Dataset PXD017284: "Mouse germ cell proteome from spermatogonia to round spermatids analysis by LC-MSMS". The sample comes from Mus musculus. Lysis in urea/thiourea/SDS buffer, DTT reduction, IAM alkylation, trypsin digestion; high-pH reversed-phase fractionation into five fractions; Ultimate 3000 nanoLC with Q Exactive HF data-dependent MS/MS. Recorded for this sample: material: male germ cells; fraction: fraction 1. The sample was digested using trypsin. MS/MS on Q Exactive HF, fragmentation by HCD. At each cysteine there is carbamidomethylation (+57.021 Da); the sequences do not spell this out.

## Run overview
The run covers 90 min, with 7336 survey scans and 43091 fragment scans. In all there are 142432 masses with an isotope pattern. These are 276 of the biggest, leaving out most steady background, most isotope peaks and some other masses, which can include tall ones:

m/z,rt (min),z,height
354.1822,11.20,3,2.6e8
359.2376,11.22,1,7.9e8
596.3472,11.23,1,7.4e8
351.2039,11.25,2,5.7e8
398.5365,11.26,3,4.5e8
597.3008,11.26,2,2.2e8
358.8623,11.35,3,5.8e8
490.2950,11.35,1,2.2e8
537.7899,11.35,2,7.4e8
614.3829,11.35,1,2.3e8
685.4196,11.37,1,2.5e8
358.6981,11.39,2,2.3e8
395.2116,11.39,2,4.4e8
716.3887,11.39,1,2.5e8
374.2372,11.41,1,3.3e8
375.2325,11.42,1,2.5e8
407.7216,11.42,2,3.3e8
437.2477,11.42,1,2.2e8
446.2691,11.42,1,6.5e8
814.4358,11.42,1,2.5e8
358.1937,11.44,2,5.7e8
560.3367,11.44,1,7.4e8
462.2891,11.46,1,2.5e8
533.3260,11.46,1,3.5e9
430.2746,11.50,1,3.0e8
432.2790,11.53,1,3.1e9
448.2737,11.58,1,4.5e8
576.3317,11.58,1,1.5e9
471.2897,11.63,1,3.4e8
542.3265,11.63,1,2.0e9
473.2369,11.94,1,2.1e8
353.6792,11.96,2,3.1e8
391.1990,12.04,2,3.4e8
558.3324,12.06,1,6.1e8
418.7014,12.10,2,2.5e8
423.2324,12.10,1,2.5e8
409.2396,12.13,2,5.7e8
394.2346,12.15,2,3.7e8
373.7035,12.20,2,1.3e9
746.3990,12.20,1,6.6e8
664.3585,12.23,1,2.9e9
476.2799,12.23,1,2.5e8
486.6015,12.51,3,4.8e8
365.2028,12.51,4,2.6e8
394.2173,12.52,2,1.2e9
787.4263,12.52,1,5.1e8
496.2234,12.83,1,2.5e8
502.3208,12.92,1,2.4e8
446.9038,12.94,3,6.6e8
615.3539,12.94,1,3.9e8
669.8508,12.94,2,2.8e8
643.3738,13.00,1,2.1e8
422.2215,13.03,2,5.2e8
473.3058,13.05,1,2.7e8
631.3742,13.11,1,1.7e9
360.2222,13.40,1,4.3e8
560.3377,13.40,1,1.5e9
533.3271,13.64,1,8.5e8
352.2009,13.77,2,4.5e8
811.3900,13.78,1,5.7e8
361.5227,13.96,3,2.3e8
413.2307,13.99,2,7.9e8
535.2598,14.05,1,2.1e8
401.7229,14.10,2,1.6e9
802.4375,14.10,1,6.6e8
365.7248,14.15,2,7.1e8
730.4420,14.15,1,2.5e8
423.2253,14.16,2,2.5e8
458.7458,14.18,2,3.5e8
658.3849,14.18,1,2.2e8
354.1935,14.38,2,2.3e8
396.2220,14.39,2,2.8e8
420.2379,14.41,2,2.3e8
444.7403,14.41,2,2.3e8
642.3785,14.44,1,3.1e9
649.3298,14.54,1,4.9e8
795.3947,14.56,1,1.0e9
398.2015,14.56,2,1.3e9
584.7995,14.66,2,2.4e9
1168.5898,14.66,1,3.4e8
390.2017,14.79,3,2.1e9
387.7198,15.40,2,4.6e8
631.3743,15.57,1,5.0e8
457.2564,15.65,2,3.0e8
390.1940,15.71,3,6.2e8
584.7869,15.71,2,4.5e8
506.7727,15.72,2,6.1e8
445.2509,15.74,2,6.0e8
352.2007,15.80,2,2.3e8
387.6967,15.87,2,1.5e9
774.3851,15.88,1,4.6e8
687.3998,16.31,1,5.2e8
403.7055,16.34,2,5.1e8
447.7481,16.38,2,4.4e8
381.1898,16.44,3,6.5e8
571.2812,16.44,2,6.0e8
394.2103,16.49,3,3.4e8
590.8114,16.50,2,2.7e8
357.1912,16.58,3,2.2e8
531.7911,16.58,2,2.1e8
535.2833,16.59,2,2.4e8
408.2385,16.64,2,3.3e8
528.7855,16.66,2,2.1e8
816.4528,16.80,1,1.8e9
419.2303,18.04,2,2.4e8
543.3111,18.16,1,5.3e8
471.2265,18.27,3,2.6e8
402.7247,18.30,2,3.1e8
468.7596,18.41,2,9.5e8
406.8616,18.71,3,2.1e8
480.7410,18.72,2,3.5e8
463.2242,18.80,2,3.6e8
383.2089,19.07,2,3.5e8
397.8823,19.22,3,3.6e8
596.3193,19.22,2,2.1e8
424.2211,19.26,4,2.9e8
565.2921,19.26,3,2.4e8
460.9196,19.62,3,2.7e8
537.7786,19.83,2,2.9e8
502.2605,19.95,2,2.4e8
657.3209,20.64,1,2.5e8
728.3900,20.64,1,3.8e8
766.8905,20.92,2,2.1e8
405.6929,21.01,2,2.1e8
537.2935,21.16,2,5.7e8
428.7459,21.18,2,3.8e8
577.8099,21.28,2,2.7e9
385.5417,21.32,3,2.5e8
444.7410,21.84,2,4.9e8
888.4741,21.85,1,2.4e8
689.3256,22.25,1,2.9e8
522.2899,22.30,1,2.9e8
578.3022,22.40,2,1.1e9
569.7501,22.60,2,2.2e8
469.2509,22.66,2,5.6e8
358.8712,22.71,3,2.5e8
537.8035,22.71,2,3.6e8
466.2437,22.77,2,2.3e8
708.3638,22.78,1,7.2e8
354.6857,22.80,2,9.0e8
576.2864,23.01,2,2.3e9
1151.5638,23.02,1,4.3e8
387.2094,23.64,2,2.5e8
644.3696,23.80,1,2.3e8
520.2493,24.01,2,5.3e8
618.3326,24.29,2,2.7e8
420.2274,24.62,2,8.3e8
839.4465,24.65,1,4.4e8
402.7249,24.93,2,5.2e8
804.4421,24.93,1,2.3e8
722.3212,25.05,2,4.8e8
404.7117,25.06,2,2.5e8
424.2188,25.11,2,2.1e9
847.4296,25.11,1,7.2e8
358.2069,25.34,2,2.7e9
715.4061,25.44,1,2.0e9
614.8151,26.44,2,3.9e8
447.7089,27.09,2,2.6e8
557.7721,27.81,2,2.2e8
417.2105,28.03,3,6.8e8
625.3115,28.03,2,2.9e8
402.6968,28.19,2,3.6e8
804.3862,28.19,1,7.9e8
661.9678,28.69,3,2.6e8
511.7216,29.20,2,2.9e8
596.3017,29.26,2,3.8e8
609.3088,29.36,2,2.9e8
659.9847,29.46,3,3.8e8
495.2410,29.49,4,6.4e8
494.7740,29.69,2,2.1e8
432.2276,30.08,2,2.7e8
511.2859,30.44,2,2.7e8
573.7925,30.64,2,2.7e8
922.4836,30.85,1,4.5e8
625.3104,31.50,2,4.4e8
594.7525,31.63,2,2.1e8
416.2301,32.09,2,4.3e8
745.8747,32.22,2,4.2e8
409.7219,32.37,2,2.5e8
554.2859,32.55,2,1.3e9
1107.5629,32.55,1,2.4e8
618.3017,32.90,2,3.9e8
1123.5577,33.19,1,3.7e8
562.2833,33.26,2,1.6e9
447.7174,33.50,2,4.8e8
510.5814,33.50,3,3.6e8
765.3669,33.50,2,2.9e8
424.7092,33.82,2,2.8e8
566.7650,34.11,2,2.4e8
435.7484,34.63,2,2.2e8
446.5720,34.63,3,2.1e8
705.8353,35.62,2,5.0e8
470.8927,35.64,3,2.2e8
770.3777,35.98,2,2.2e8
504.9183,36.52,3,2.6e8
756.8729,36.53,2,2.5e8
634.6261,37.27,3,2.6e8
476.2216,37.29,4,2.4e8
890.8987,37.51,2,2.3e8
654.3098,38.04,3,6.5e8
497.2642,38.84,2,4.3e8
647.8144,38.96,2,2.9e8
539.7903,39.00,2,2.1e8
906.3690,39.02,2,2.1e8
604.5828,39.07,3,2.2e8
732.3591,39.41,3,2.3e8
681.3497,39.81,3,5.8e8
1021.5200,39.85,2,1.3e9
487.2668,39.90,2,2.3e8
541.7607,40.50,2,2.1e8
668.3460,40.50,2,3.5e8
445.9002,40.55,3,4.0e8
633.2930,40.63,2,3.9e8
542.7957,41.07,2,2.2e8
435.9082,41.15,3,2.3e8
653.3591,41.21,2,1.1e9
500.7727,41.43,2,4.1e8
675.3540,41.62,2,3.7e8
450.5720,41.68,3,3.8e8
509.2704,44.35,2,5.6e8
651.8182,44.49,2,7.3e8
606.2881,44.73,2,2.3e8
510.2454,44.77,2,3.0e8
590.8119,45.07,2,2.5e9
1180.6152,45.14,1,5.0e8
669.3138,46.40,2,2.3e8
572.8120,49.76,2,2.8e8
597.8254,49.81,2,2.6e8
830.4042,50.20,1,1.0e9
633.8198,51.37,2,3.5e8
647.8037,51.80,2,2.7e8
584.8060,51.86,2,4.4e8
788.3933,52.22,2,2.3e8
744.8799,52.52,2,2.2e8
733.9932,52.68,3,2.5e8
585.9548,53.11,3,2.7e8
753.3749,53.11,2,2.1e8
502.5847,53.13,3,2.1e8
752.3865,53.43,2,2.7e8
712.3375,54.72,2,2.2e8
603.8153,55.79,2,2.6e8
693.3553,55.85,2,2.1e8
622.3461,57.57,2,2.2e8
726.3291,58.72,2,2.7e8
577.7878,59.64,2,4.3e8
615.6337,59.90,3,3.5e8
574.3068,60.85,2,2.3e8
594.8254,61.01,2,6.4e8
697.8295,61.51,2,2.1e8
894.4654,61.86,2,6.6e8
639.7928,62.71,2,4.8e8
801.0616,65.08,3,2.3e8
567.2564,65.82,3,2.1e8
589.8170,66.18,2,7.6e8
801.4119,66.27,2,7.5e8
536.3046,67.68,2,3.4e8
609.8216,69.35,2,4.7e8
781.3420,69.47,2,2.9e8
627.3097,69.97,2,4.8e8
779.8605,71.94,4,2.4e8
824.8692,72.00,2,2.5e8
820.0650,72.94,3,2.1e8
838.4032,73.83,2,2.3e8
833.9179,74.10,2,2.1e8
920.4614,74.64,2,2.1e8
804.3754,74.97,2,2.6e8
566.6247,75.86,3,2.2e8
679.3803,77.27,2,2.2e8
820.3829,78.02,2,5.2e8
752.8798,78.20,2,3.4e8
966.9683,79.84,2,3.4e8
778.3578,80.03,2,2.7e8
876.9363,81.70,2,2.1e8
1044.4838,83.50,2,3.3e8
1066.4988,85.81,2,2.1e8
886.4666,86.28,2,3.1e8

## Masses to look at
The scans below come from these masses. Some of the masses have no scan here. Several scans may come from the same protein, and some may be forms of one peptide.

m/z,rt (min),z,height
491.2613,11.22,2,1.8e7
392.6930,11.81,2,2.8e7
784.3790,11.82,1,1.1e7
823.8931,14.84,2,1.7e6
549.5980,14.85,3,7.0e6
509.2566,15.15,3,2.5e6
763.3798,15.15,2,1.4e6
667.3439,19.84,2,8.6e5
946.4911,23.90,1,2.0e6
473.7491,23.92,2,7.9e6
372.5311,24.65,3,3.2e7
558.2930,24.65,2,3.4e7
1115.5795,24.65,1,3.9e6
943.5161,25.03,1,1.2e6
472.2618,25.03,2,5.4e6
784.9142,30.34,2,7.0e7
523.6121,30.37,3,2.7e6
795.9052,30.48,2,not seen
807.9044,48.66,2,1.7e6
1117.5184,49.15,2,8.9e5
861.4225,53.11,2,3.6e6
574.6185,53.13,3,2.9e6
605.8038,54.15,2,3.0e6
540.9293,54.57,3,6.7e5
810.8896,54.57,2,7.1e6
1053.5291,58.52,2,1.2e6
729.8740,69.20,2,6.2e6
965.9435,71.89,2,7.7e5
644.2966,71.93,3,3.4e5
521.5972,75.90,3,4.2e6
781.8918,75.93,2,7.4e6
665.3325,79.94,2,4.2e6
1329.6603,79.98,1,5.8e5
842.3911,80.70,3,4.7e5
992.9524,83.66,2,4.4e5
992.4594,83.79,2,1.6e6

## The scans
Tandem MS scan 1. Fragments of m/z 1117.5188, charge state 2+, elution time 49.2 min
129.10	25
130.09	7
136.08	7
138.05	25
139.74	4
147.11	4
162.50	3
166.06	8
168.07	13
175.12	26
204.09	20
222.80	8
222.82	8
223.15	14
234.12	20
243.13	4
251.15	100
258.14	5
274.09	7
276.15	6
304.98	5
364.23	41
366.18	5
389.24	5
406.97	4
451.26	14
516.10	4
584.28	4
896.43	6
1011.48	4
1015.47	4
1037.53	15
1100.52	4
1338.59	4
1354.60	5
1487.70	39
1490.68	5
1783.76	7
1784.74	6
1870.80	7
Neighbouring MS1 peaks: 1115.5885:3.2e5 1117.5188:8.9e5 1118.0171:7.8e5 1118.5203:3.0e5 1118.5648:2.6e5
Matches:
1. LHISPSNMTNQN[+0.9840]TNEYLEK (prob. 80%)
2. LHISPSNMTN[+0.9840]QNTNEYLEK (prob. 15%)
Peak annotations (first sequence): 129.10 y(1)-H2O | 130.09 y(1)-NH3 | 136.08 immonium Y | 147.11 y(1) | 223.15 a(2) | 243.13 int LE | 251.15 b(2) | 258.14 y(2)-H2O | 276.15 y(2) | 364.23 b(3) | 389.24 y(3) | 451.26 b(4) | 896.43 y(7) | 1338.59 b(12) | 1354.60 y(11) | 1783.76 y(15) | 1870.80 y(16)

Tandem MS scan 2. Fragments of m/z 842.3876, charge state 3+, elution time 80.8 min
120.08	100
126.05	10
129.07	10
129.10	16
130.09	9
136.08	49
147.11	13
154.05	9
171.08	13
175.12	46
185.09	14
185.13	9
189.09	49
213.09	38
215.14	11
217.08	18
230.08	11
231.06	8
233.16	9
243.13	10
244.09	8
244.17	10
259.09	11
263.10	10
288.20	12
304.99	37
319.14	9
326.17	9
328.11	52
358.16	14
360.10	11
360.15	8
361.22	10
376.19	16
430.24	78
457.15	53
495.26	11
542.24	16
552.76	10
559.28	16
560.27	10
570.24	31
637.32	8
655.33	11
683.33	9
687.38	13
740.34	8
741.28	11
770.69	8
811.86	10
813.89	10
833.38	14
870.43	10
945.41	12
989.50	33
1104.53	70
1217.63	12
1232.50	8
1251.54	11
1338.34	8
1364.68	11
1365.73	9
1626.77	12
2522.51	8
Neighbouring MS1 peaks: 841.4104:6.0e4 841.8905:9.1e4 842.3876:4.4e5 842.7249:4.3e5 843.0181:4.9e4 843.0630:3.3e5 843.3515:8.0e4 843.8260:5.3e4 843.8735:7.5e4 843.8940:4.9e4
Matches:
1. SEPDDELLFDFLN[+0.9840]SSQKEPTGR (prob. 99%)
Peak annotations: 120.08 immonium F | 175.12 y(1) | 185.09 int PD-CO | 189.09 a(2) | 213.09 int PD | 215.14 int EL-CO | 217.08 b(2) | 243.13 int EL | 263.10 int FD | 328.11 int PDD | 358.16 int DEL | 360.10 int DDE | 376.19 int LFD | 430.24 y(4) | 457.15 int EPDD | 495.26 y(9) 2+ | 552.76 y(10) 2+ | 559.28 y(5) | 570.24 int PDDEL | 687.38 y(6) | 740.34 y(13) 2+ | 813.89 y(14) 2+ | 870.43 y(15) 2+ | 989.50 y(9) | 1104.53 y(10) | 1364.68 y(12) | 1626.77 y(14)

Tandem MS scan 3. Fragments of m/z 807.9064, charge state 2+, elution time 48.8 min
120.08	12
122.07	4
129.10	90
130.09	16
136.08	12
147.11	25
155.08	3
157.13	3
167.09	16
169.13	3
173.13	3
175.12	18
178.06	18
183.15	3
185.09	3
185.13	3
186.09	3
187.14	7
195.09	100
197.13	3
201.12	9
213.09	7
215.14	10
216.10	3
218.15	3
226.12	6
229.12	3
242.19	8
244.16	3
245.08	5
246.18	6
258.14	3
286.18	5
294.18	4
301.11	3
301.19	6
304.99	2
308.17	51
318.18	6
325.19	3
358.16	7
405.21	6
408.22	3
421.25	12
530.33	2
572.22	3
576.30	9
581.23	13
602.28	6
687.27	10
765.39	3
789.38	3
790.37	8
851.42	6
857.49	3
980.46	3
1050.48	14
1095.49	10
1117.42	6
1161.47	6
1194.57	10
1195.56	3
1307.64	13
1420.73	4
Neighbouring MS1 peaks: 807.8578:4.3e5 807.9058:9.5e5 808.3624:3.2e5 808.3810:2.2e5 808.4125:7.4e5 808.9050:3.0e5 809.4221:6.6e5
Matches:
1. GHILVDEFQN[+0.9840]TNVK (prob. 50%)
2. GHILVDEFQNTN[+0.9840]VK (prob. 45%)
Peak annotations (first sequence): 120.08 immonium F | 129.10 y(1)-H2O | 130.09 y(1)-NH3 | 147.11 y(1) | 167.09 a(2) | 195.09 b(2) | 216.10 int TN | 245.08 int DE | 246.18 y(2) | 308.17 b(3) | 421.25 b(4) | 576.30 y(5) | 851.42 y(7) | 980.46 y(8) | 1095.49 y(9) | 1307.64 y(11) | 1420.73 y(12)

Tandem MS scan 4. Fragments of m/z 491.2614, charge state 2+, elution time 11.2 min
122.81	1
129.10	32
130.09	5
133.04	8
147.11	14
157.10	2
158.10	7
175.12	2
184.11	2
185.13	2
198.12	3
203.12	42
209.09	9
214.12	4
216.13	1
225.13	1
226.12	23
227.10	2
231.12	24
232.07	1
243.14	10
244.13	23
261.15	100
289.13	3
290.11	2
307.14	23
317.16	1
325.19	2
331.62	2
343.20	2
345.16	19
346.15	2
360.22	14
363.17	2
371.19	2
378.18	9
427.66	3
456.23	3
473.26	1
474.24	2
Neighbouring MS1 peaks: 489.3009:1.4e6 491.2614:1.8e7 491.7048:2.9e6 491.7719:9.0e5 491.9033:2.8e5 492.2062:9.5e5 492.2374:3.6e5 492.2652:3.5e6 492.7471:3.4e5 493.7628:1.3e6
Matches: no confident match

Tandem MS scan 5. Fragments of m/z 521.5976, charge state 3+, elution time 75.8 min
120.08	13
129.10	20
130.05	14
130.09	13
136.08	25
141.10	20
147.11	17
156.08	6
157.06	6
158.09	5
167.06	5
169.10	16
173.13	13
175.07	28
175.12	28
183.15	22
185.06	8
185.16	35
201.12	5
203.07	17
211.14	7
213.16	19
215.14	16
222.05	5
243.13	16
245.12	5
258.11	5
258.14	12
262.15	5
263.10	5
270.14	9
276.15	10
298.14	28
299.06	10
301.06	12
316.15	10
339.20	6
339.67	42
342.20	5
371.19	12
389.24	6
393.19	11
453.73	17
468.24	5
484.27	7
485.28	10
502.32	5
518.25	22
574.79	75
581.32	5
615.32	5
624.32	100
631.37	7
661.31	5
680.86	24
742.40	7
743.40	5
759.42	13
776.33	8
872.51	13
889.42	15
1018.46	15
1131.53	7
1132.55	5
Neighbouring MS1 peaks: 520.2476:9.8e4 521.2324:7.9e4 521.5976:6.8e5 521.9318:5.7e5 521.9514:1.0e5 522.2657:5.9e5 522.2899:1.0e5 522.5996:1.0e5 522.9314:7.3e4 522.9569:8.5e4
Matches:
1. DSIVLELDREMSR (prob. 99%)
Peak annotations: 158.09 y(1)-NH3 | 173.13 int SI-CO | 175.07 a(2) | 175.12 y(1) | 185.06 b(2)-H2O | 185.16 int IV-CO | 201.12 int SI | 203.07 b(2) | 213.16 int IV | 215.14 int LE-CO | 243.13 int LE | 245.12 y(2)-NH3 | 262.15 y(2) | 298.14 b(3)-H2O | 316.15 b(3) | 339.67 y(5) 2+ | 342.20 int VLE | 393.19 y(3) | 453.73 y(7) 2+ | 518.25 y(8) 2+ | 574.79 y(9) 2+ | 615.32 y(10)-H2O 2+ | 624.32 y(10) 2+ | 661.31 y(5)-NH3 | 680.86 y(11) 2+ | 776.33 y(6)-NH3 | 889.42 y(7)-NH3 | 1018.46 y(8)-NH3

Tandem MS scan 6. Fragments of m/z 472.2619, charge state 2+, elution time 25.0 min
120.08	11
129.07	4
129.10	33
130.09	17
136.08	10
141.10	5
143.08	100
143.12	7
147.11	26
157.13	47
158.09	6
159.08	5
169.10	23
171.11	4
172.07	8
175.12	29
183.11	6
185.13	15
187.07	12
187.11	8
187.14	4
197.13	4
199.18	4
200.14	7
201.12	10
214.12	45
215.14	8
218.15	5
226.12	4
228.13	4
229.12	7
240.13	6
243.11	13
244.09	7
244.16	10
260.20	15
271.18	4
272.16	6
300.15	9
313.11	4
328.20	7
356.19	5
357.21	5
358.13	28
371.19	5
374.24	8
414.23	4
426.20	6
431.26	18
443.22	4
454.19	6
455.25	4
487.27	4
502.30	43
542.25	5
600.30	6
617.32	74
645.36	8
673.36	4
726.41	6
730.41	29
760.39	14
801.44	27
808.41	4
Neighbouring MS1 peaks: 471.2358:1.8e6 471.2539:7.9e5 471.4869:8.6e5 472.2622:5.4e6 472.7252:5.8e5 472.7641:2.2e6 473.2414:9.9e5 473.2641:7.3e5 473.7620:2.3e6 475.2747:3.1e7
Matches:
1. AAALDAGNIK (prob. 99%)
Peak annotations: 129.07 int AG | 129.10 y(1)-H2O | 130.09 y(1)-NH3 | 143.08 b(2) | 147.11 y(1) | 157.13 int AL-CO | 159.08 int DA-CO | 172.07 int GN | 185.13 int AL | 187.07 int DA | 200.14 int NI-CO | 201.12 int LD-CO | 214.12 b(3) | 228.13 int NI | 229.12 int LD | 243.11 int AGN | 244.09 int DAG | 260.20 y(2) | 300.15 int ALD | 356.19 int AGNI | 357.21 y(3)-NH3 | 358.13 int DAGN | 371.19 int AALD | 374.24 y(3) | 414.23 y(4)-NH3 | 431.26 y(4) | 502.30 y(5) | 600.30 y(6)-NH3 | 617.32 y(6) | 730.41 y(7) | 801.44 y(8)

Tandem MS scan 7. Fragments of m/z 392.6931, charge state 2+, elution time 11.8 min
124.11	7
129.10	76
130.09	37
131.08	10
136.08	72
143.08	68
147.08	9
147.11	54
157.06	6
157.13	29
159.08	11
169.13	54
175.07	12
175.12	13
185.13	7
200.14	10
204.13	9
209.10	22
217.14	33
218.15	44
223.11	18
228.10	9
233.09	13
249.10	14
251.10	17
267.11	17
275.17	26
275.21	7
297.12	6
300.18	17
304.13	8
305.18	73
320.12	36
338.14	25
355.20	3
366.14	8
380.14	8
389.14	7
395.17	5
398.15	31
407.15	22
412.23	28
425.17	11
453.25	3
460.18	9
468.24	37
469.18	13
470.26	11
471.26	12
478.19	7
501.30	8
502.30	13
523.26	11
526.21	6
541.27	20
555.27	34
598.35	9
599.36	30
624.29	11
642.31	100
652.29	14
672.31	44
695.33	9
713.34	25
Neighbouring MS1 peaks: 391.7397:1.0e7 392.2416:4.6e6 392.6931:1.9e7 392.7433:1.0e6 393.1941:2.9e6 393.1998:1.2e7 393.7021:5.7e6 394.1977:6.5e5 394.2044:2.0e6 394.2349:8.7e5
Matches:
1. AASSYSAK (prob. 99%)
Peak annotations: 129.10 y(1)-H2O | 130.09 y(1)-NH3 | 136.08 immonium Y | 143.08 b(2) | 147.11 y(1) | 200.14 y(2)-H2O | 218.15 y(2) | 305.18 y(3) | 425.17 int SSYS | 468.24 y(4) | 555.27 y(5) | 624.29 y(6)-H2O | 642.31 y(6) | 695.33 y(7)-H2O | 713.34 y(7)

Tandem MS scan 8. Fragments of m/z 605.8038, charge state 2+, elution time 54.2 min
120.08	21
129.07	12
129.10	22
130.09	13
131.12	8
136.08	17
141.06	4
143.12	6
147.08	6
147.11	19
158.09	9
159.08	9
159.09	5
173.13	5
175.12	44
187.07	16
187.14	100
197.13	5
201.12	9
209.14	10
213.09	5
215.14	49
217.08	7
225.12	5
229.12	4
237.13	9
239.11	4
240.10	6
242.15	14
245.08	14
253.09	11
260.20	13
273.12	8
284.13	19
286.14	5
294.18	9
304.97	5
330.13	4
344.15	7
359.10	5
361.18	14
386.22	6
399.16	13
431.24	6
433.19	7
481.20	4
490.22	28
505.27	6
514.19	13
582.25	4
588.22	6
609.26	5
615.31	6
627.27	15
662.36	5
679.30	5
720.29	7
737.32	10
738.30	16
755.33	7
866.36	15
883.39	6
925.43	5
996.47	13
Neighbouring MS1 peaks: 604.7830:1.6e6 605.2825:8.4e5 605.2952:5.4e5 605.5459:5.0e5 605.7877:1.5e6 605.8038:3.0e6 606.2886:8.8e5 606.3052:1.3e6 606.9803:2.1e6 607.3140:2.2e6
Matches:
1. TLLQQLDDHQ (prob. 99%)
Peak annotations: 129.07 y(1)-H2O | 147.08 y(1) | 187.14 a(2) | 197.13 b(2)-H2O | 201.12 int LD-CO | 215.14 b(2) | 229.12 int LD | 242.15 int LQ | 253.09 int DH | 284.13 y(2) | 399.16 y(3) | 433.19 y(7)-H2O 2+ | 481.20 int LDDH | 490.22 y(8)-NH3 2+ | 514.19 y(4) | 609.26 y(5)-H2O | 627.27 y(5) | 737.32 y(6)-H2O | 738.30 y(6)-NH3 | 755.33 y(6) | 866.36 y(7)-NH3 | 883.39 y(7) | 996.47 y(8)

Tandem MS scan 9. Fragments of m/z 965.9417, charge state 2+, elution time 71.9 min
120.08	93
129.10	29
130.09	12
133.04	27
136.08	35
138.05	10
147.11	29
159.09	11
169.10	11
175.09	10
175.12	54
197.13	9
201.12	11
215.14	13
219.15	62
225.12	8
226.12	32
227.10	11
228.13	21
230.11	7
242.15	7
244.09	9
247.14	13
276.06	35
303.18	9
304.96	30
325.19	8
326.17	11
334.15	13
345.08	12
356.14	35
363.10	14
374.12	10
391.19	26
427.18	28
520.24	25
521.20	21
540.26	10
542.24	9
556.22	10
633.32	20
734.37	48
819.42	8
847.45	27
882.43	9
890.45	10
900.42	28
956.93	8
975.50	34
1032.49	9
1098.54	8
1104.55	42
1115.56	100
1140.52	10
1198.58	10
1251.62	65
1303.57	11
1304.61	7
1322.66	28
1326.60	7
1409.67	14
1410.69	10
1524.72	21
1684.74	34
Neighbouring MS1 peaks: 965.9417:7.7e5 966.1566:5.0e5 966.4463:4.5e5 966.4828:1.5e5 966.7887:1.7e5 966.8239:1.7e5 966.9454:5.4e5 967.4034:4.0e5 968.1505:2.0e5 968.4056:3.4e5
Matches:
1. FVCDSAFEQITLESER (prob. 99%)
Peak annotations: 120.08 immonium F | 133.04 immonium C(cam) | 175.12 y(1) | 197.13 int IT-H2O | 215.14 int IT | 219.15 a(2) | 242.15 int QI | 247.14 b(2) | 276.06 int CD | 345.08 int CDS-H2O | 363.10 int CDS | 391.19 y(3) | 520.24 y(4) | 633.32 y(5) | 734.37 y(6) | 847.45 y(7) | 956.93 precursor-H2O 2+ | 975.50 y(8) | 1104.55 y(9) | 1251.62 y(10) | 1322.66 y(11) | 1409.67 y(12) | 1524.72 y(13) | 1684.74 y(14)

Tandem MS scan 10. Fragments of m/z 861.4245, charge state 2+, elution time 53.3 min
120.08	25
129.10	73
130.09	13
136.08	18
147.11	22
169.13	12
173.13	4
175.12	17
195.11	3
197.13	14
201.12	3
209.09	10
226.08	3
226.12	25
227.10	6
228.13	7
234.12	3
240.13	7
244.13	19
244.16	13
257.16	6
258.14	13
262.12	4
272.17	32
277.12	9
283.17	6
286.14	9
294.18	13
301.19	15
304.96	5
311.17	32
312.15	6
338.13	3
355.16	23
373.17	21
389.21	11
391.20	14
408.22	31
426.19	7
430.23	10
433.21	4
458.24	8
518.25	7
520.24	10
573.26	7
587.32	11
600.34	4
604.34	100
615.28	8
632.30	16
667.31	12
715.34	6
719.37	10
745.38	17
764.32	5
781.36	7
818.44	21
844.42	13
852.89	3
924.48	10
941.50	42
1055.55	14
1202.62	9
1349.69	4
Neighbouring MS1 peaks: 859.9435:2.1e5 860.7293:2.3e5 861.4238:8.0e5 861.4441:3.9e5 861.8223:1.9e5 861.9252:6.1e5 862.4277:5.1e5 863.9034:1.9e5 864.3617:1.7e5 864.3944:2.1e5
Matches:
1. DKEFFNPVLNENQK (prob. 99%)
Peak annotations: 120.08 immonium F | 129.10 y(1)-H2O | 130.09 y(1)-NH3 | 147.11 y(1) | 226.12 b(2)-H2O | 227.10 b(2)-NH3 | 244.13 b(2) | 257.16 y(2)-H2O | 258.14 y(2)-NH3 | 311.17 int NPV | 355.16 b(3)-H2O | 373.17 b(3) | 389.21 y(3) | 458.24 int FNPV | 518.25 y(4) | 520.24 b(4) | 615.28 y(5)-NH3 | 632.30 y(5) | 667.31 b(5) | 715.34 b(12)-H2O 2+ | 745.38 y(6) | 764.32 b(6)-NH3 | 781.36 b(6) | 924.48 y(8)-NH3 | 941.50 y(8) | 1055.55 y(9) | 1202.62 y(10) | 1349.69 y(11)

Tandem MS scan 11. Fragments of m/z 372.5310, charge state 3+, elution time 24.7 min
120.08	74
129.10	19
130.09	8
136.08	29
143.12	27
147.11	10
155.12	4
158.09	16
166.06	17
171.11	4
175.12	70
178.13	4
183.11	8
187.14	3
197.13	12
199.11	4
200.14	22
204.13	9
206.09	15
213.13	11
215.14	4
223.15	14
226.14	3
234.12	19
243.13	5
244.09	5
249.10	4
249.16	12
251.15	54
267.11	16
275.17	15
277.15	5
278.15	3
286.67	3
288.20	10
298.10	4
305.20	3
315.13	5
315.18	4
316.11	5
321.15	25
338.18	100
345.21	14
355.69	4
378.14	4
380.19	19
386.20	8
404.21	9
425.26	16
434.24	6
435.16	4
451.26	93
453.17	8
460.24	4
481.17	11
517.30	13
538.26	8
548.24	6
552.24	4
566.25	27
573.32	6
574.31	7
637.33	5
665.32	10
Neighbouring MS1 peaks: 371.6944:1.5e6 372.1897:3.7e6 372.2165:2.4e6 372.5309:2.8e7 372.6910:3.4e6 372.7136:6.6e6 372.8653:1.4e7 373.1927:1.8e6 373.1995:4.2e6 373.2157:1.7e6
Matches:
1. LHEEGVIYR (prob. 99%)
Peak annotations: 136.08 immonium Y | 158.09 y(1)-NH3 | 175.12 y(1) | 223.15 a(2) | 226.14 y(3) 2+ | 249.10 int HE-H2O | 249.16 int IY-CO | 251.15 b(2) | 267.11 int HE | 277.15 int IY | 298.10 int EEG-H2O | 316.11 int EEG | 321.15 y(2)-NH3 | 338.18 y(2) | 380.19 b(3) | 434.24 y(3)-NH3 | 451.26 y(3) | 453.17 int HEEG | 538.26 a(5) | 548.24 b(5)-H2O | 566.25 b(5) | 637.33 a(6) | 665.32 b(6)

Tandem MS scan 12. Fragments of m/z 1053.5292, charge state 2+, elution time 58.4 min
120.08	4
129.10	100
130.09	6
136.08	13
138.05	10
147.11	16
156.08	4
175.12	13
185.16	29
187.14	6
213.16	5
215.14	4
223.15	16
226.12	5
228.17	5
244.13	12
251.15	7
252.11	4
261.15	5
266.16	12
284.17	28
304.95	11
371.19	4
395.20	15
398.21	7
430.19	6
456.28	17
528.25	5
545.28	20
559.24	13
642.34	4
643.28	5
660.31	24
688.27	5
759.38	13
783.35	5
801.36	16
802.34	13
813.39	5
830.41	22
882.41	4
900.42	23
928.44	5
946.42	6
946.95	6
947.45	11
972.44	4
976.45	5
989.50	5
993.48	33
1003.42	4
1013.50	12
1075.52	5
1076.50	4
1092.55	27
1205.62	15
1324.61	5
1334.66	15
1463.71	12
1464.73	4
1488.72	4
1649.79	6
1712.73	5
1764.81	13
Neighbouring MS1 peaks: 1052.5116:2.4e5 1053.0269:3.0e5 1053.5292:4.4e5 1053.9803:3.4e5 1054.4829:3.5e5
Matches:
1. IVKDGEEEIVYAVDFNHK selected as M+1 (prob. 99%)
Peak annotations: 120.08 immonium F | 129.10 y(1)-H2O | 130.09 y(1)-NH3 | 136.08 immonium Y | 147.11 y(1) | 185.16 a(2) | 213.16 b(2) | 228.17 int VK | 244.13 int KD | 252.11 int NH | 266.16 y(2)-H2O | 284.17 y(2) | 398.21 y(3) | 430.19 int KDGE | 456.28 b(4) | 528.25 y(4)-NH3 | 545.28 y(4) | 642.34 b(6) | 643.28 y(5)-NH3 | 660.31 y(5) | 759.38 y(6) | 813.39 y(7)-NH3 | 830.41 y(7) | 882.41 b(8)-H2O | 900.42 b(8) | 946.95 y(16) 2+ | 947.45 y(16) 2+ M+1 | 976.45 y(8)-NH3 | 993.48 y(8) | 1013.50 b(9) | 1075.52 y(9)-NH3 | 1092.55 y(9) | 1205.62 y(10) | 1334.66 y(11) | 1463.71 y(12) | 1649.79 y(14) | 1764.81 y(15)

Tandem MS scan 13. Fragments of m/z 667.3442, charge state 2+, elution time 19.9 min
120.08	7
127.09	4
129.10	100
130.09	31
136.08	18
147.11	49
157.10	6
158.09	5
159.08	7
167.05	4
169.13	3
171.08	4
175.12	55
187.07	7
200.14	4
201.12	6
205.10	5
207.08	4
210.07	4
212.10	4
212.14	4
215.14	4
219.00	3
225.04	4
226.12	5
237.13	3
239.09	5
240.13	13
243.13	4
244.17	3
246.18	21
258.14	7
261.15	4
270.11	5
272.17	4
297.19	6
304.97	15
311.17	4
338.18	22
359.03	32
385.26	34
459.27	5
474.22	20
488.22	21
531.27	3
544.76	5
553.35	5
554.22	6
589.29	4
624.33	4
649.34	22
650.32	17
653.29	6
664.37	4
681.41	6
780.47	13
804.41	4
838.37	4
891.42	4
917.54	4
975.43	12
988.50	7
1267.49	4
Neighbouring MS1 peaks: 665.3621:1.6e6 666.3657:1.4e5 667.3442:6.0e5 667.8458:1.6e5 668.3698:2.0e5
Matches:
1. N[+0.9840]ATEHVQGHLVK (prob. 99%)
Peak annotations: 129.10 y(1)-H2O | 130.09 y(1)-NH3 | 147.11 y(1) | 159.08 a(2) | 187.07 b(2) | 246.18 y(2) | 270.11 b(3)-H2O | 459.27 y(8) 2+ | 488.22 b(9) 2+ | 544.76 b(10) 2+ | 553.35 y(5) | 554.22 b(5) | 653.29 b(6) | 664.37 y(6)-NH3 | 681.41 y(6) | 780.47 y(7) | 838.37 b(8) | 917.54 y(8) | 975.43 b(9)

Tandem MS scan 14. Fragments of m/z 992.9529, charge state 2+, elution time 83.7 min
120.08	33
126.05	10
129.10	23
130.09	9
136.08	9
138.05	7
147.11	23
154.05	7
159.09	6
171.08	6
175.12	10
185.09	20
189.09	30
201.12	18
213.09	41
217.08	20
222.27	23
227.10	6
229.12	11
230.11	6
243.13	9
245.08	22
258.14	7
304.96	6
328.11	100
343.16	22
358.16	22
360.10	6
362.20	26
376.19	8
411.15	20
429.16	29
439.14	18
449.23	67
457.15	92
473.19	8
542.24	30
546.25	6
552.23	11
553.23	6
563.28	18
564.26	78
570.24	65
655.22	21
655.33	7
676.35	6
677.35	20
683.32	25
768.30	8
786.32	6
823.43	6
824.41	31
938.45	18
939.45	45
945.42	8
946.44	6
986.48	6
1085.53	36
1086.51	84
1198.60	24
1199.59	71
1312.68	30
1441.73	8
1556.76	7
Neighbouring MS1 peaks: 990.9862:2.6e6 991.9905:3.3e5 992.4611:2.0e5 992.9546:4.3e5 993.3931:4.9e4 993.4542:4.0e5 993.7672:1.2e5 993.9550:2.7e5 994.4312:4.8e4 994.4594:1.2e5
Against scan 2, the neutral mass is about 540.25 Da lighter. Shared peaks include that scan's b(2). Shifted by that mass: that scan's y(12) to 824.41 (y(7) here), y(14) to 1086.51 (y(9) here).
Matches:
1. SEPDDELLFDFLN[+0.9840]SSQK (prob. 98%)
Peak annotations: 120.08 immonium F | 129.10 y(1)-H2O | 130.09 y(1)-NH3 | 147.11 y(1) | 185.09 int PD-CO | 189.09 a(2) | 201.12 int LN[+0.9840]-CO | 213.09 int PD | 217.08 b(2) | 227.10 int EP | 229.12 int LN[+0.9840] | 243.13 int EL | 245.08 int DE | 258.14 y(2)-NH3 | 328.11 int PDD | 358.16 int DEL | 360.10 int DDE | 362.20 y(3) | 376.19 int LFD | 411.15 b(4)-H2O | 429.16 b(4) | 449.23 y(4) | 457.15 int EPDD | 473.19 int DDEL | 546.25 y(5)-H2O | 564.26 y(5) | 570.24 int PDDEL | 655.22 b(6)-H2O | 677.35 y(6) | 683.32 int PDDELL | 768.30 b(7)-H2O | 786.32 b(7) | 824.41 y(7) | 939.45 y(8) | 1086.51 y(9) | 1199.59 y(10) | 1312.68 y(11) | 1441.73 y(12) | 1556.76 y(13)

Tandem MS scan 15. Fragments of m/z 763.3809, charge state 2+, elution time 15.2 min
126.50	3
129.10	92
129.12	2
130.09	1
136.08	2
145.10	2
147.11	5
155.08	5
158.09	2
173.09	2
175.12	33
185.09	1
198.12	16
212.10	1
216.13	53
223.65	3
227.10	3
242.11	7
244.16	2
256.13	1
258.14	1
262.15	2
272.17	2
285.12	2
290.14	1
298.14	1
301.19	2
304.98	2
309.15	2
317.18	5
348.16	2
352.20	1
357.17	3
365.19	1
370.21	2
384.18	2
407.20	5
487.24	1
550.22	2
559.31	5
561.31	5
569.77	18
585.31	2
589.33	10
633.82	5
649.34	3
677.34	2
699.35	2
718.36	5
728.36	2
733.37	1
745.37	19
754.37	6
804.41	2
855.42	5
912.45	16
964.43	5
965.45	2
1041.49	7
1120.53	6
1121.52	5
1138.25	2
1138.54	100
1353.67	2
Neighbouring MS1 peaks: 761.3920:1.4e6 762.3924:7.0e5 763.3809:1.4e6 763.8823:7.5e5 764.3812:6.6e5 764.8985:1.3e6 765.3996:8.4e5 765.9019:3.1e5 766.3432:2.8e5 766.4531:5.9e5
Matches:
1. ATSKPEGHESLVDR (prob. 99%)
Peak annotations: 145.10 a(2) | 155.08 b(2)-H2O | 158.09 y(1)-NH3 | 173.09 b(2) | 175.12 y(1) | 198.12 int SK-H2O | 216.13 int SK | 227.10 int PE | 242.11 b(3)-H2O | 290.14 y(2) | 317.18 int TSK | 370.21 b(4)-H2O | 569.77 y(10) 2+ | 589.33 y(5) | 633.82 y(11) 2+ | 677.34 y(12) 2+ | 718.36 y(6) | 754.37 precursor-H2O 2+ | 855.42 y(7) | 912.45 y(8) | 1041.49 y(9) | 1120.53 b(11)-NH3 | 1121.52 y(10)-NH3 | 1138.54 y(10) | 1353.67 y(12)

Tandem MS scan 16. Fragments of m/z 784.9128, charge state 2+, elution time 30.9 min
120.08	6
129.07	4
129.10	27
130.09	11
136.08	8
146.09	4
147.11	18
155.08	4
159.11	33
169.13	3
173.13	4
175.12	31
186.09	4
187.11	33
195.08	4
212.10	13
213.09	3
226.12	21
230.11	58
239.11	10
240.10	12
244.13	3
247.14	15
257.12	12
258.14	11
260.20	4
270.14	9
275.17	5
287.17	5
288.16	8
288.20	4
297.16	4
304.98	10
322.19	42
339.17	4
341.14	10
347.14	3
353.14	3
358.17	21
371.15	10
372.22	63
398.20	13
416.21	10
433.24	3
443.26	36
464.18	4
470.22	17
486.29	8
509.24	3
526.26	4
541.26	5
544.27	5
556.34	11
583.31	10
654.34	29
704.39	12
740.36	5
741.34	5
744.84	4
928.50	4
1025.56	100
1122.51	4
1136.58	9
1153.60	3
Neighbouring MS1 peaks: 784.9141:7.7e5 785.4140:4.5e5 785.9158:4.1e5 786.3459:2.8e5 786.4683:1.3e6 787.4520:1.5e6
Matches:
1. SVTQQPGSEVIAPQK (prob. 99%)
Peak annotations: 129.10 y(1)-H2O | 130.09 y(1)-NH3 | 147.11 y(1) | 155.08 int PG | 159.11 a(2) | 187.11 b(2) | 212.10 int TQ-H2O | 226.12 int QP | 230.11 int TQ | 257.12 int QQ | 258.14 y(2)-NH3 | 270.14 b(3)-H2O | 275.17 y(2) | 288.16 b(3) | 297.16 int APQ | 358.17 int TQQ | 371.15 int PGSE | 372.22 y(3) | 398.20 b(4)-H2O | 416.21 b(4) | 443.26 y(4) | 470.22 int PGSEV | 526.26 b(5)-H2O | 544.27 b(5) | 556.34 y(5) | 583.31 int PGSEVI | 928.50 y(9) | 1025.56 y(10) | 1136.58 y(11)-NH3

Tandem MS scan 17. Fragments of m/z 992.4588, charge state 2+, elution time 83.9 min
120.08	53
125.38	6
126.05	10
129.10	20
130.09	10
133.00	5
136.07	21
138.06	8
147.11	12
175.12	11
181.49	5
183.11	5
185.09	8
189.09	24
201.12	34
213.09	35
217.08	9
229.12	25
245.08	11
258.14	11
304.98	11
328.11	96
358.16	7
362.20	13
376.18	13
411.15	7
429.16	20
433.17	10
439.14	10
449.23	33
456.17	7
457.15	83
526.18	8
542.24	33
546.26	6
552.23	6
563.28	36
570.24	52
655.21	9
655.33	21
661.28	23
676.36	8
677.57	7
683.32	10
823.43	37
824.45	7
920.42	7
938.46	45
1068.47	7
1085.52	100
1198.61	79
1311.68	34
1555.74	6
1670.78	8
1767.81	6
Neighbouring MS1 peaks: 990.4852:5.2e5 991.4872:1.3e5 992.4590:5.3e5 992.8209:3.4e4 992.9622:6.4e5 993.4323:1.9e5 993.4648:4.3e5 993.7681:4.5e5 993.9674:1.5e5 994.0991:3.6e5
Against scan 14, this peptide measures about 0.99 Da lighter. Shared peaks include that scan's b(2), b(4), y(1), y(3) and y(4). Moved by the same mass: that scan's y(5) to 563.28, y(6) to 676.36, y(7) to 823.43, y(8) to 938.46, y(9) to 1085.52.
Matches:
1. SEPDDELLFDFLNSSQK (prob. 99%)
Peak annotations: 120.08 immonium F | 129.10 y(1)-H2O | 130.09 y(1)-NH3 | 147.11 y(1) | 185.09 int PD-CO | 189.09 a(2) | 213.09 int PD | 217.08 b(2) | 245.08 int DE | 258.14 y(2)-NH3 | 328.11 int PDD | 358.16 int DEL | 362.20 y(3) | 376.18 int LFD | 411.15 b(4)-H2O | 429.16 b(4) | 449.23 y(4) | 457.15 int EPDD | 526.18 b(5)-H2O | 546.26 y(5)-NH3 | 563.28 y(5) | 570.24 int PDDEL | 655.21 b(6)-H2O | 676.36 y(6) | 683.32 int PDDELL | 823.43 y(7) | 938.46 y(8) | 1085.52 y(9) | 1198.61 y(10) | 1311.68 y(11) | 1555.74 y(13) | 1670.78 y(14) | 1767.81 y(15)

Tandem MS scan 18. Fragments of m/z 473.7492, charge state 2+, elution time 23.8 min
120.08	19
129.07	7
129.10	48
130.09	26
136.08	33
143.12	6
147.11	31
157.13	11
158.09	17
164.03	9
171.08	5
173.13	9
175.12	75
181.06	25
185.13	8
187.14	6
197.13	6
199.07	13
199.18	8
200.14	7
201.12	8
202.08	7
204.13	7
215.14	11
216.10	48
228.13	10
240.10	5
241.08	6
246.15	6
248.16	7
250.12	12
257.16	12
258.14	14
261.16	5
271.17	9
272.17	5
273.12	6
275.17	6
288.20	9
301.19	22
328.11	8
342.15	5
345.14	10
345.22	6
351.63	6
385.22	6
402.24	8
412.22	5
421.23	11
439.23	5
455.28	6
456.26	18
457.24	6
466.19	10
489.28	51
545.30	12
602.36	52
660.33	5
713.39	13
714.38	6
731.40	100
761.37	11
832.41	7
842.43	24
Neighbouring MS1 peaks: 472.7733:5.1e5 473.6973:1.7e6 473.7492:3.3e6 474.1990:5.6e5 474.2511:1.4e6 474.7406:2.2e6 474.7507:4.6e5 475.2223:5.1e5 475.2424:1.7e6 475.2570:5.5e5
Matches:
1. SQELSNLR (prob. 99%)
Peak annotations: 158.09 y(1)-NH3 | 173.13 int LS-CO | 175.12 y(1) | 199.07 b(2)-NH3 | 200.14 int NL-CO | 201.12 int LS | 202.08 int SN | 216.10 b(2) | 228.13 int NL | 271.17 y(2)-NH3 | 288.20 y(2) | 328.11 b(3)-NH3 | 345.14 b(3) | 385.22 y(3)-NH3 | 402.24 y(3) | 421.23 y(7)-H2O 2+ | 489.28 y(4) | 602.36 y(5) | 713.39 y(6)-H2O | 731.40 y(6) | 842.43 y(7)-NH3

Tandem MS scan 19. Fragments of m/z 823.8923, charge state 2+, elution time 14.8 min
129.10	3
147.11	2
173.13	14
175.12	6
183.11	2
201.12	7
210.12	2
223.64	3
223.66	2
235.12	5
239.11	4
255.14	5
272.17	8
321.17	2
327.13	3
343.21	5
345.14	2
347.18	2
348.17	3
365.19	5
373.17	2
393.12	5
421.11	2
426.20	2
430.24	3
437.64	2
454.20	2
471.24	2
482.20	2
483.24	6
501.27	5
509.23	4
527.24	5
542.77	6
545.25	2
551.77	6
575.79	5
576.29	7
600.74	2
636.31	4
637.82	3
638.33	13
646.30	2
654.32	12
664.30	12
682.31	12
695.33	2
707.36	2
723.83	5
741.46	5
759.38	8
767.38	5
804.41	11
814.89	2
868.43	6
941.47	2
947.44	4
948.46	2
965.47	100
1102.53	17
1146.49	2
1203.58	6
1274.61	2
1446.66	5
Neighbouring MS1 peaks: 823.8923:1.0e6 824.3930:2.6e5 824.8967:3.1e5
Matches:
1. TVGDATHPTEHASAPR (prob. 99%)
Peak annotations: 173.13 a(2) | 175.12 y(1) | 183.11 b(2)-H2O | 201.12 b(2) | 235.12 int HP | 239.11 int TH | 255.14 y(2)-NH3 | 272.17 y(2) | 343.21 y(3) | 345.14 int GDAT | 373.17 b(4) | 426.20 b(5)-H2O | 430.24 y(4) | 483.24 y(9) 2+ | 501.27 y(5) | 527.24 b(6)-H2O | 542.77 y(10)-H2O 2+ | 545.25 b(6) | 551.77 y(10) 2+ | 637.82 y(12) 2+ | 638.33 y(6) | 654.32 a(7) | 664.30 b(7)-H2O | 682.31 b(7) | 695.33 y(13) 2+ | 723.83 y(14) 2+ | 767.38 y(7) | 814.89 precursor-H2O 2+ | 868.43 y(8) | 965.47 y(9) | 1102.53 y(10) | 1203.58 y(11) | 1274.61 y(12) | 1446.66 y(14)

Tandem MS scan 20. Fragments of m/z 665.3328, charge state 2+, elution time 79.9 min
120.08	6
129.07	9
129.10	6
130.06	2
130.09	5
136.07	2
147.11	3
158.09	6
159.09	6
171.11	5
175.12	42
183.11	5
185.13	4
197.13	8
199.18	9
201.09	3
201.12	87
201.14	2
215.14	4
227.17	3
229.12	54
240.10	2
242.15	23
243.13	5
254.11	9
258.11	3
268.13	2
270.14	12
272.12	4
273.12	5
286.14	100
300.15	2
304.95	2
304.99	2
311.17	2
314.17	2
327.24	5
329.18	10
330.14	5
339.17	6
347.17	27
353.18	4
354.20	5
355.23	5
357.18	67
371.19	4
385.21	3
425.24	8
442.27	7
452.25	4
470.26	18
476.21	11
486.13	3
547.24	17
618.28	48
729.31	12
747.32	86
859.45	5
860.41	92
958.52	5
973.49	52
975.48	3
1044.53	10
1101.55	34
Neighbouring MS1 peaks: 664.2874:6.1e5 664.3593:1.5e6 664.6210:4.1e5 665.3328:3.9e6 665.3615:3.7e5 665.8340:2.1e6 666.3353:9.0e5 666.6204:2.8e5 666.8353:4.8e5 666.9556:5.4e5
Matches:
1. DLGALIEAAEGDR (prob. 99%)
Peak annotations: 129.07 int GA | 158.09 y(1)-NH3 | 171.11 int LG | 175.12 y(1) | 185.13 int AL | 199.18 int LI-CO | 201.09 int EA | 201.12 a(2) | 215.14 int IE-CO | 227.17 int LI | 229.12 b(2) | 240.10 int AEG-H2O | 242.15 int LGA | 243.13 int IE | 254.11 int EAA-H2O | 258.11 int AEG | 268.13 b(3)-H2O | 272.12 int EAA | 273.12 y(2)-NH3 | 286.14 b(3) | 314.17 int IEA | 329.18 a(4) | 330.14 y(3)-NH3 | 339.17 b(4)-H2O | 347.17 y(3) | 355.23 int LGAL | 357.18 b(4) | 385.21 int IEAA | 452.25 b(5)-H2O | 470.26 b(5) | 476.21 y(4) | 547.24 y(5) | 618.28 y(6) | 729.31 y(7)-H2O | 747.32 y(7) | 860.41 y(8) | 973.49 y(9) | 1044.53 y(10) | 1101.55 y(11)

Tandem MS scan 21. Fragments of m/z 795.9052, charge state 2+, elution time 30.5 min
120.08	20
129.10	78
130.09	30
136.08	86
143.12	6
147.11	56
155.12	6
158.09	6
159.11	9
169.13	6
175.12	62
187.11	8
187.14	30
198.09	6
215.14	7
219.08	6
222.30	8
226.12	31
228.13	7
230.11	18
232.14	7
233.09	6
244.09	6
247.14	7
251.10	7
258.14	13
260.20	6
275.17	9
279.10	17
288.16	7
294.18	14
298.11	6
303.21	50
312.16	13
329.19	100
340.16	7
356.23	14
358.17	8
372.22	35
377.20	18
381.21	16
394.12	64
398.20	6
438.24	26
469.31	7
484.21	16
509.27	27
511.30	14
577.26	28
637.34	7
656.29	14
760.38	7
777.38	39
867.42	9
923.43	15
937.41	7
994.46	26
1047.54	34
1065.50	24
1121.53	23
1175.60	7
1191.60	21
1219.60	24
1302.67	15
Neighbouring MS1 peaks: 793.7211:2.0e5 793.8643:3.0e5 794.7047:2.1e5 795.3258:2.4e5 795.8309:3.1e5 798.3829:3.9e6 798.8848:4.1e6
Relative to scan 16, this peptide measures about 21.98 Da heavier. The peaks in common include that scan's b(2), b(3), y(1), y(2) and y(3). Moved by the same mass: scan 16's y(10) to 1047.54.
Matches:
1. SVTQQPGSEVIAPQK and a sodium ion in place of a proton (+21.982 Da), position not fixed by the fragments (prob. 90%)
Peak annotations: 129.10 y(1)-H2O | 130.09 y(1)-NH3 | 147.11 y(1) | 159.11 a(2) | 187.11 b(2) | 258.14 y(2)-NH3 | 275.17 y(2) | 288.16 b(3) | 340.16 int TQQ-H2O | 358.17 int TQQ | 372.22 y(3) | 398.20 b(4)-H2O | 438.24 y(8)-H2O 2+ | 1047.54 y(10) | 1175.60 y(11) | 1191.60 a(12) | 1219.60 b(12)

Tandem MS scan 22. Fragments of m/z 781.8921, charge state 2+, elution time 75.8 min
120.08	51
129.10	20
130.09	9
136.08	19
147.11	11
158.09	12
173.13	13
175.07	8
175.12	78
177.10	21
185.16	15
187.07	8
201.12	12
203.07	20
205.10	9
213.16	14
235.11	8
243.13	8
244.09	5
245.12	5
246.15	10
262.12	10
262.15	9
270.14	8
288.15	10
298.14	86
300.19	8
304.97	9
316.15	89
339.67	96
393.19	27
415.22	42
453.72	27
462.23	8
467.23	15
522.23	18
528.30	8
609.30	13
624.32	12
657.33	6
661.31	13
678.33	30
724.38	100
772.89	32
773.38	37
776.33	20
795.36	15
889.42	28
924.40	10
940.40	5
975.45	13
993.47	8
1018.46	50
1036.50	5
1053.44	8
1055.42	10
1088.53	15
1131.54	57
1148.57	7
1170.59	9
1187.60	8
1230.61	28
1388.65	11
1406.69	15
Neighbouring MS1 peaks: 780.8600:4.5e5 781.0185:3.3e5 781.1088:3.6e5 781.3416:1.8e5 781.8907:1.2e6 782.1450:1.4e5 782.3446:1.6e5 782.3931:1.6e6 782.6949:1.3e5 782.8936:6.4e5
Same neutral mass as scan 5, at another charge and at about the same time. Recurring here: scan 5's b(2), b(3), y(1), y(2), y(3), y(7) 2+ and y(10) 2+.
Matches:
1. DSIVLELDREMSR (prob. 99%)
Peak annotations: 158.09 y(1)-NH3 | 173.13 int SI-CO | 175.07 a(2) | 175.12 y(1) | 185.16 int IV-CO | 201.12 int SI | 203.07 b(2) | 213.16 int IV | 243.13 int LE | 245.12 y(2)-NH3 | 262.15 y(2) | 288.15 a(3) | 298.14 b(3)-H2O | 300.19 int SIV | 316.15 b(3) | 393.19 y(3) | 415.22 b(4) | 453.72 y(7) 2+ | 522.23 y(4) | 528.30 b(5) | 624.32 y(10) 2+ | 661.31 y(5)-NH3 | 678.33 y(5) | 724.38 y(12) 2+ | 772.89 precursor-H2O 2+ | 773.38 precursor-NH3 2+ | 776.33 y(6)-NH3 | 889.42 y(7)-NH3 | 1018.46 y(8)-NH3 | 1131.54 y(9)-NH3 | 1148.57 y(9) | 1170.59 b(10) | 1230.61 y(10)-NH3 | 1388.65 b(12)

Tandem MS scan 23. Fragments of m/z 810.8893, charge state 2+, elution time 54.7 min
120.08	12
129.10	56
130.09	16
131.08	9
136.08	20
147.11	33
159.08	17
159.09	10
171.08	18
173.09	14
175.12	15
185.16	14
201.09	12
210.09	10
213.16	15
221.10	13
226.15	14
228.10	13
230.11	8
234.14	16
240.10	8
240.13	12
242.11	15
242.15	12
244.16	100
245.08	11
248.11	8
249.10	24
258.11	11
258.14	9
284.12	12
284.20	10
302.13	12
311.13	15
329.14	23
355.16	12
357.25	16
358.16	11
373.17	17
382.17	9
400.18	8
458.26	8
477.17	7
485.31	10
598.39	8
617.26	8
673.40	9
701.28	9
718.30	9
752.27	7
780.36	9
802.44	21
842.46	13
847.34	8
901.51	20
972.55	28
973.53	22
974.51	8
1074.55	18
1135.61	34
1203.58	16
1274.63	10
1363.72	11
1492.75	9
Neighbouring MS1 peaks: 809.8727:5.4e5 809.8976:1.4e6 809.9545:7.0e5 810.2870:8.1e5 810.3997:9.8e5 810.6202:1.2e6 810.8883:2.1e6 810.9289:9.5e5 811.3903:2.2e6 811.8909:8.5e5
Matches:
1. ASSTAETMDEIQIPK (prob. 99%)
Peak annotations: 129.10 y(1)-H2O | 130.09 y(1)-NH3 | 131.08 a(2) | 147.11 y(1) | 159.08 b(2) | 226.15 y(2)-H2O | 228.10 b(3)-H2O | 244.16 y(2) | 284.12 int TAE-H2O | 302.13 int TAE | 329.14 b(4)-H2O | 357.25 y(3) | 358.16 int DEI | 400.18 b(5)-H2O | 477.17 int ETMD | 485.31 y(4) | 598.39 y(5) | 842.46 y(7) | 1074.55 y(9) | 1203.58 y(10) | 1274.63 y(11)

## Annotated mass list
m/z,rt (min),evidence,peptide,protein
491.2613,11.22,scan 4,unlabelled,-
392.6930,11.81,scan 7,AASSYSAK,Vars1
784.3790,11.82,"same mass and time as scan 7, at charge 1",AASSYSAK,Vars1
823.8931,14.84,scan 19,TVGDATHPTEHASAPR,Golga5
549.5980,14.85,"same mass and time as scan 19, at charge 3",TVGDATHPTEHASAPR,Golga5
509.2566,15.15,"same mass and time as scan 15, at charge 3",ATSKPEGHESLVDR,Vars1
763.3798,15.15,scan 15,ATSKPEGHESLVDR,Vars1
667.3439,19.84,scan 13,N[+0.9840]ATEHVQGHLVK,Grk2
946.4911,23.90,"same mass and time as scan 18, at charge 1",SQELSNLR,Golga5
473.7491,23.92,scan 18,SQELSNLR,Golga5
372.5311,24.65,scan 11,LHEEGVIYR,Vars1
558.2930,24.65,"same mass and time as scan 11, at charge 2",LHEEGVIYR,Vars1
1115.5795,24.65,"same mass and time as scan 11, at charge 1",LHEEGVIYR,Vars1
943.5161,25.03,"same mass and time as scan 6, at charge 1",AAALDAGNIK,Prpf40b
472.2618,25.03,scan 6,AAALDAGNIK,Prpf40b
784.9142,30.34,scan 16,SVTQQPGSEVIAPQK,Vars1
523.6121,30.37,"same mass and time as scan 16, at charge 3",SVTQQPGSEVIAPQK,Vars1
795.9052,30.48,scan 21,SVTQQPGSEVIAPQK with a sodium ion in place of a proton (+21.982 Da) (unlocalised),Vars1
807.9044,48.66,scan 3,GHILVDEFQN[+0.9840]TNVK (site uncertain),Gsr
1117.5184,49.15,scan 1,LHISPSNMTNQN[+0.9840]TNEYLEK (site uncertain),Hdac1
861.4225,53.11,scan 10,DKEFFNPVLNENQK,Mov10l1
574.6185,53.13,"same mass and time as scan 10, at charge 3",DKEFFNPVLNENQK,Mov10l1
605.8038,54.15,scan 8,TLLQQLDDHQ,Prpf40b
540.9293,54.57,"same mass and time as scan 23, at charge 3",ASSTAETMDEIQIPK,Mov10l1
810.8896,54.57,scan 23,ASSTAETMDEIQIPK,Mov10l1
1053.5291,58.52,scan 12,IVKDGEEEIVYAVDFNHK selected as M+1,Cpsf2
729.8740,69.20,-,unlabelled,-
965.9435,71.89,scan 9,FVCDSAFEQITLESER,Prpf40b
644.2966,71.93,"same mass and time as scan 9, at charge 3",FVCDSAFEQITLESER,Prpf40b
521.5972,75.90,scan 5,DSIVLELDREMSR,Cope
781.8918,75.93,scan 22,DSIVLELDREMSR,Cope
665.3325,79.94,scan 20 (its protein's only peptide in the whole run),DLGALIEAAEGDR,Tti2 (rests on one peptide)
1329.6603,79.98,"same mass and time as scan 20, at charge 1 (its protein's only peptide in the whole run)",DLGALIEAAEGDR,Tti2 (rests on one peptide)
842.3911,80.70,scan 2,SEPDDELLFDFLN[+0.9840]SSQKEPTGR,Golga5
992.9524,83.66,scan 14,SEPDDELLFDFLN[+0.9840]SSQK,Golga5
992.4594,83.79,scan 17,SEPDDELLFDFLNSSQK,Golga5

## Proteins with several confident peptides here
- Scans 2, 14, 17, 18 and 19: 4 peptides of Golgin subfamily A member 5 (Golga5, Q9QYE6). These scans cover residues 90-105, 116-137 and 219-226 of its 729 residues.
- Scans 6, 8 and 9: 3 peptides of Pre-mRNA-processing factor 40 homolog B (Prpf40b, Q80W14). These scans cover residues 592-601, 657-672 and 861-870 of its 870 residues.
- Scans 7, 11, 15, 16 and 21: 4 peptides of Valine--tRNA ligase (Vars1, Q9Z1Q9). These scans cover residues 215-229, 461-469, 971-984 and 1222-1229 of its 1263 residues.
- Scans 10 and 23: 2 peptides of RNA helicase Mov10l1 (Mov10l1, Q99MV5). These scans cover residues 722-736 and 739-752 of its 1187 residues.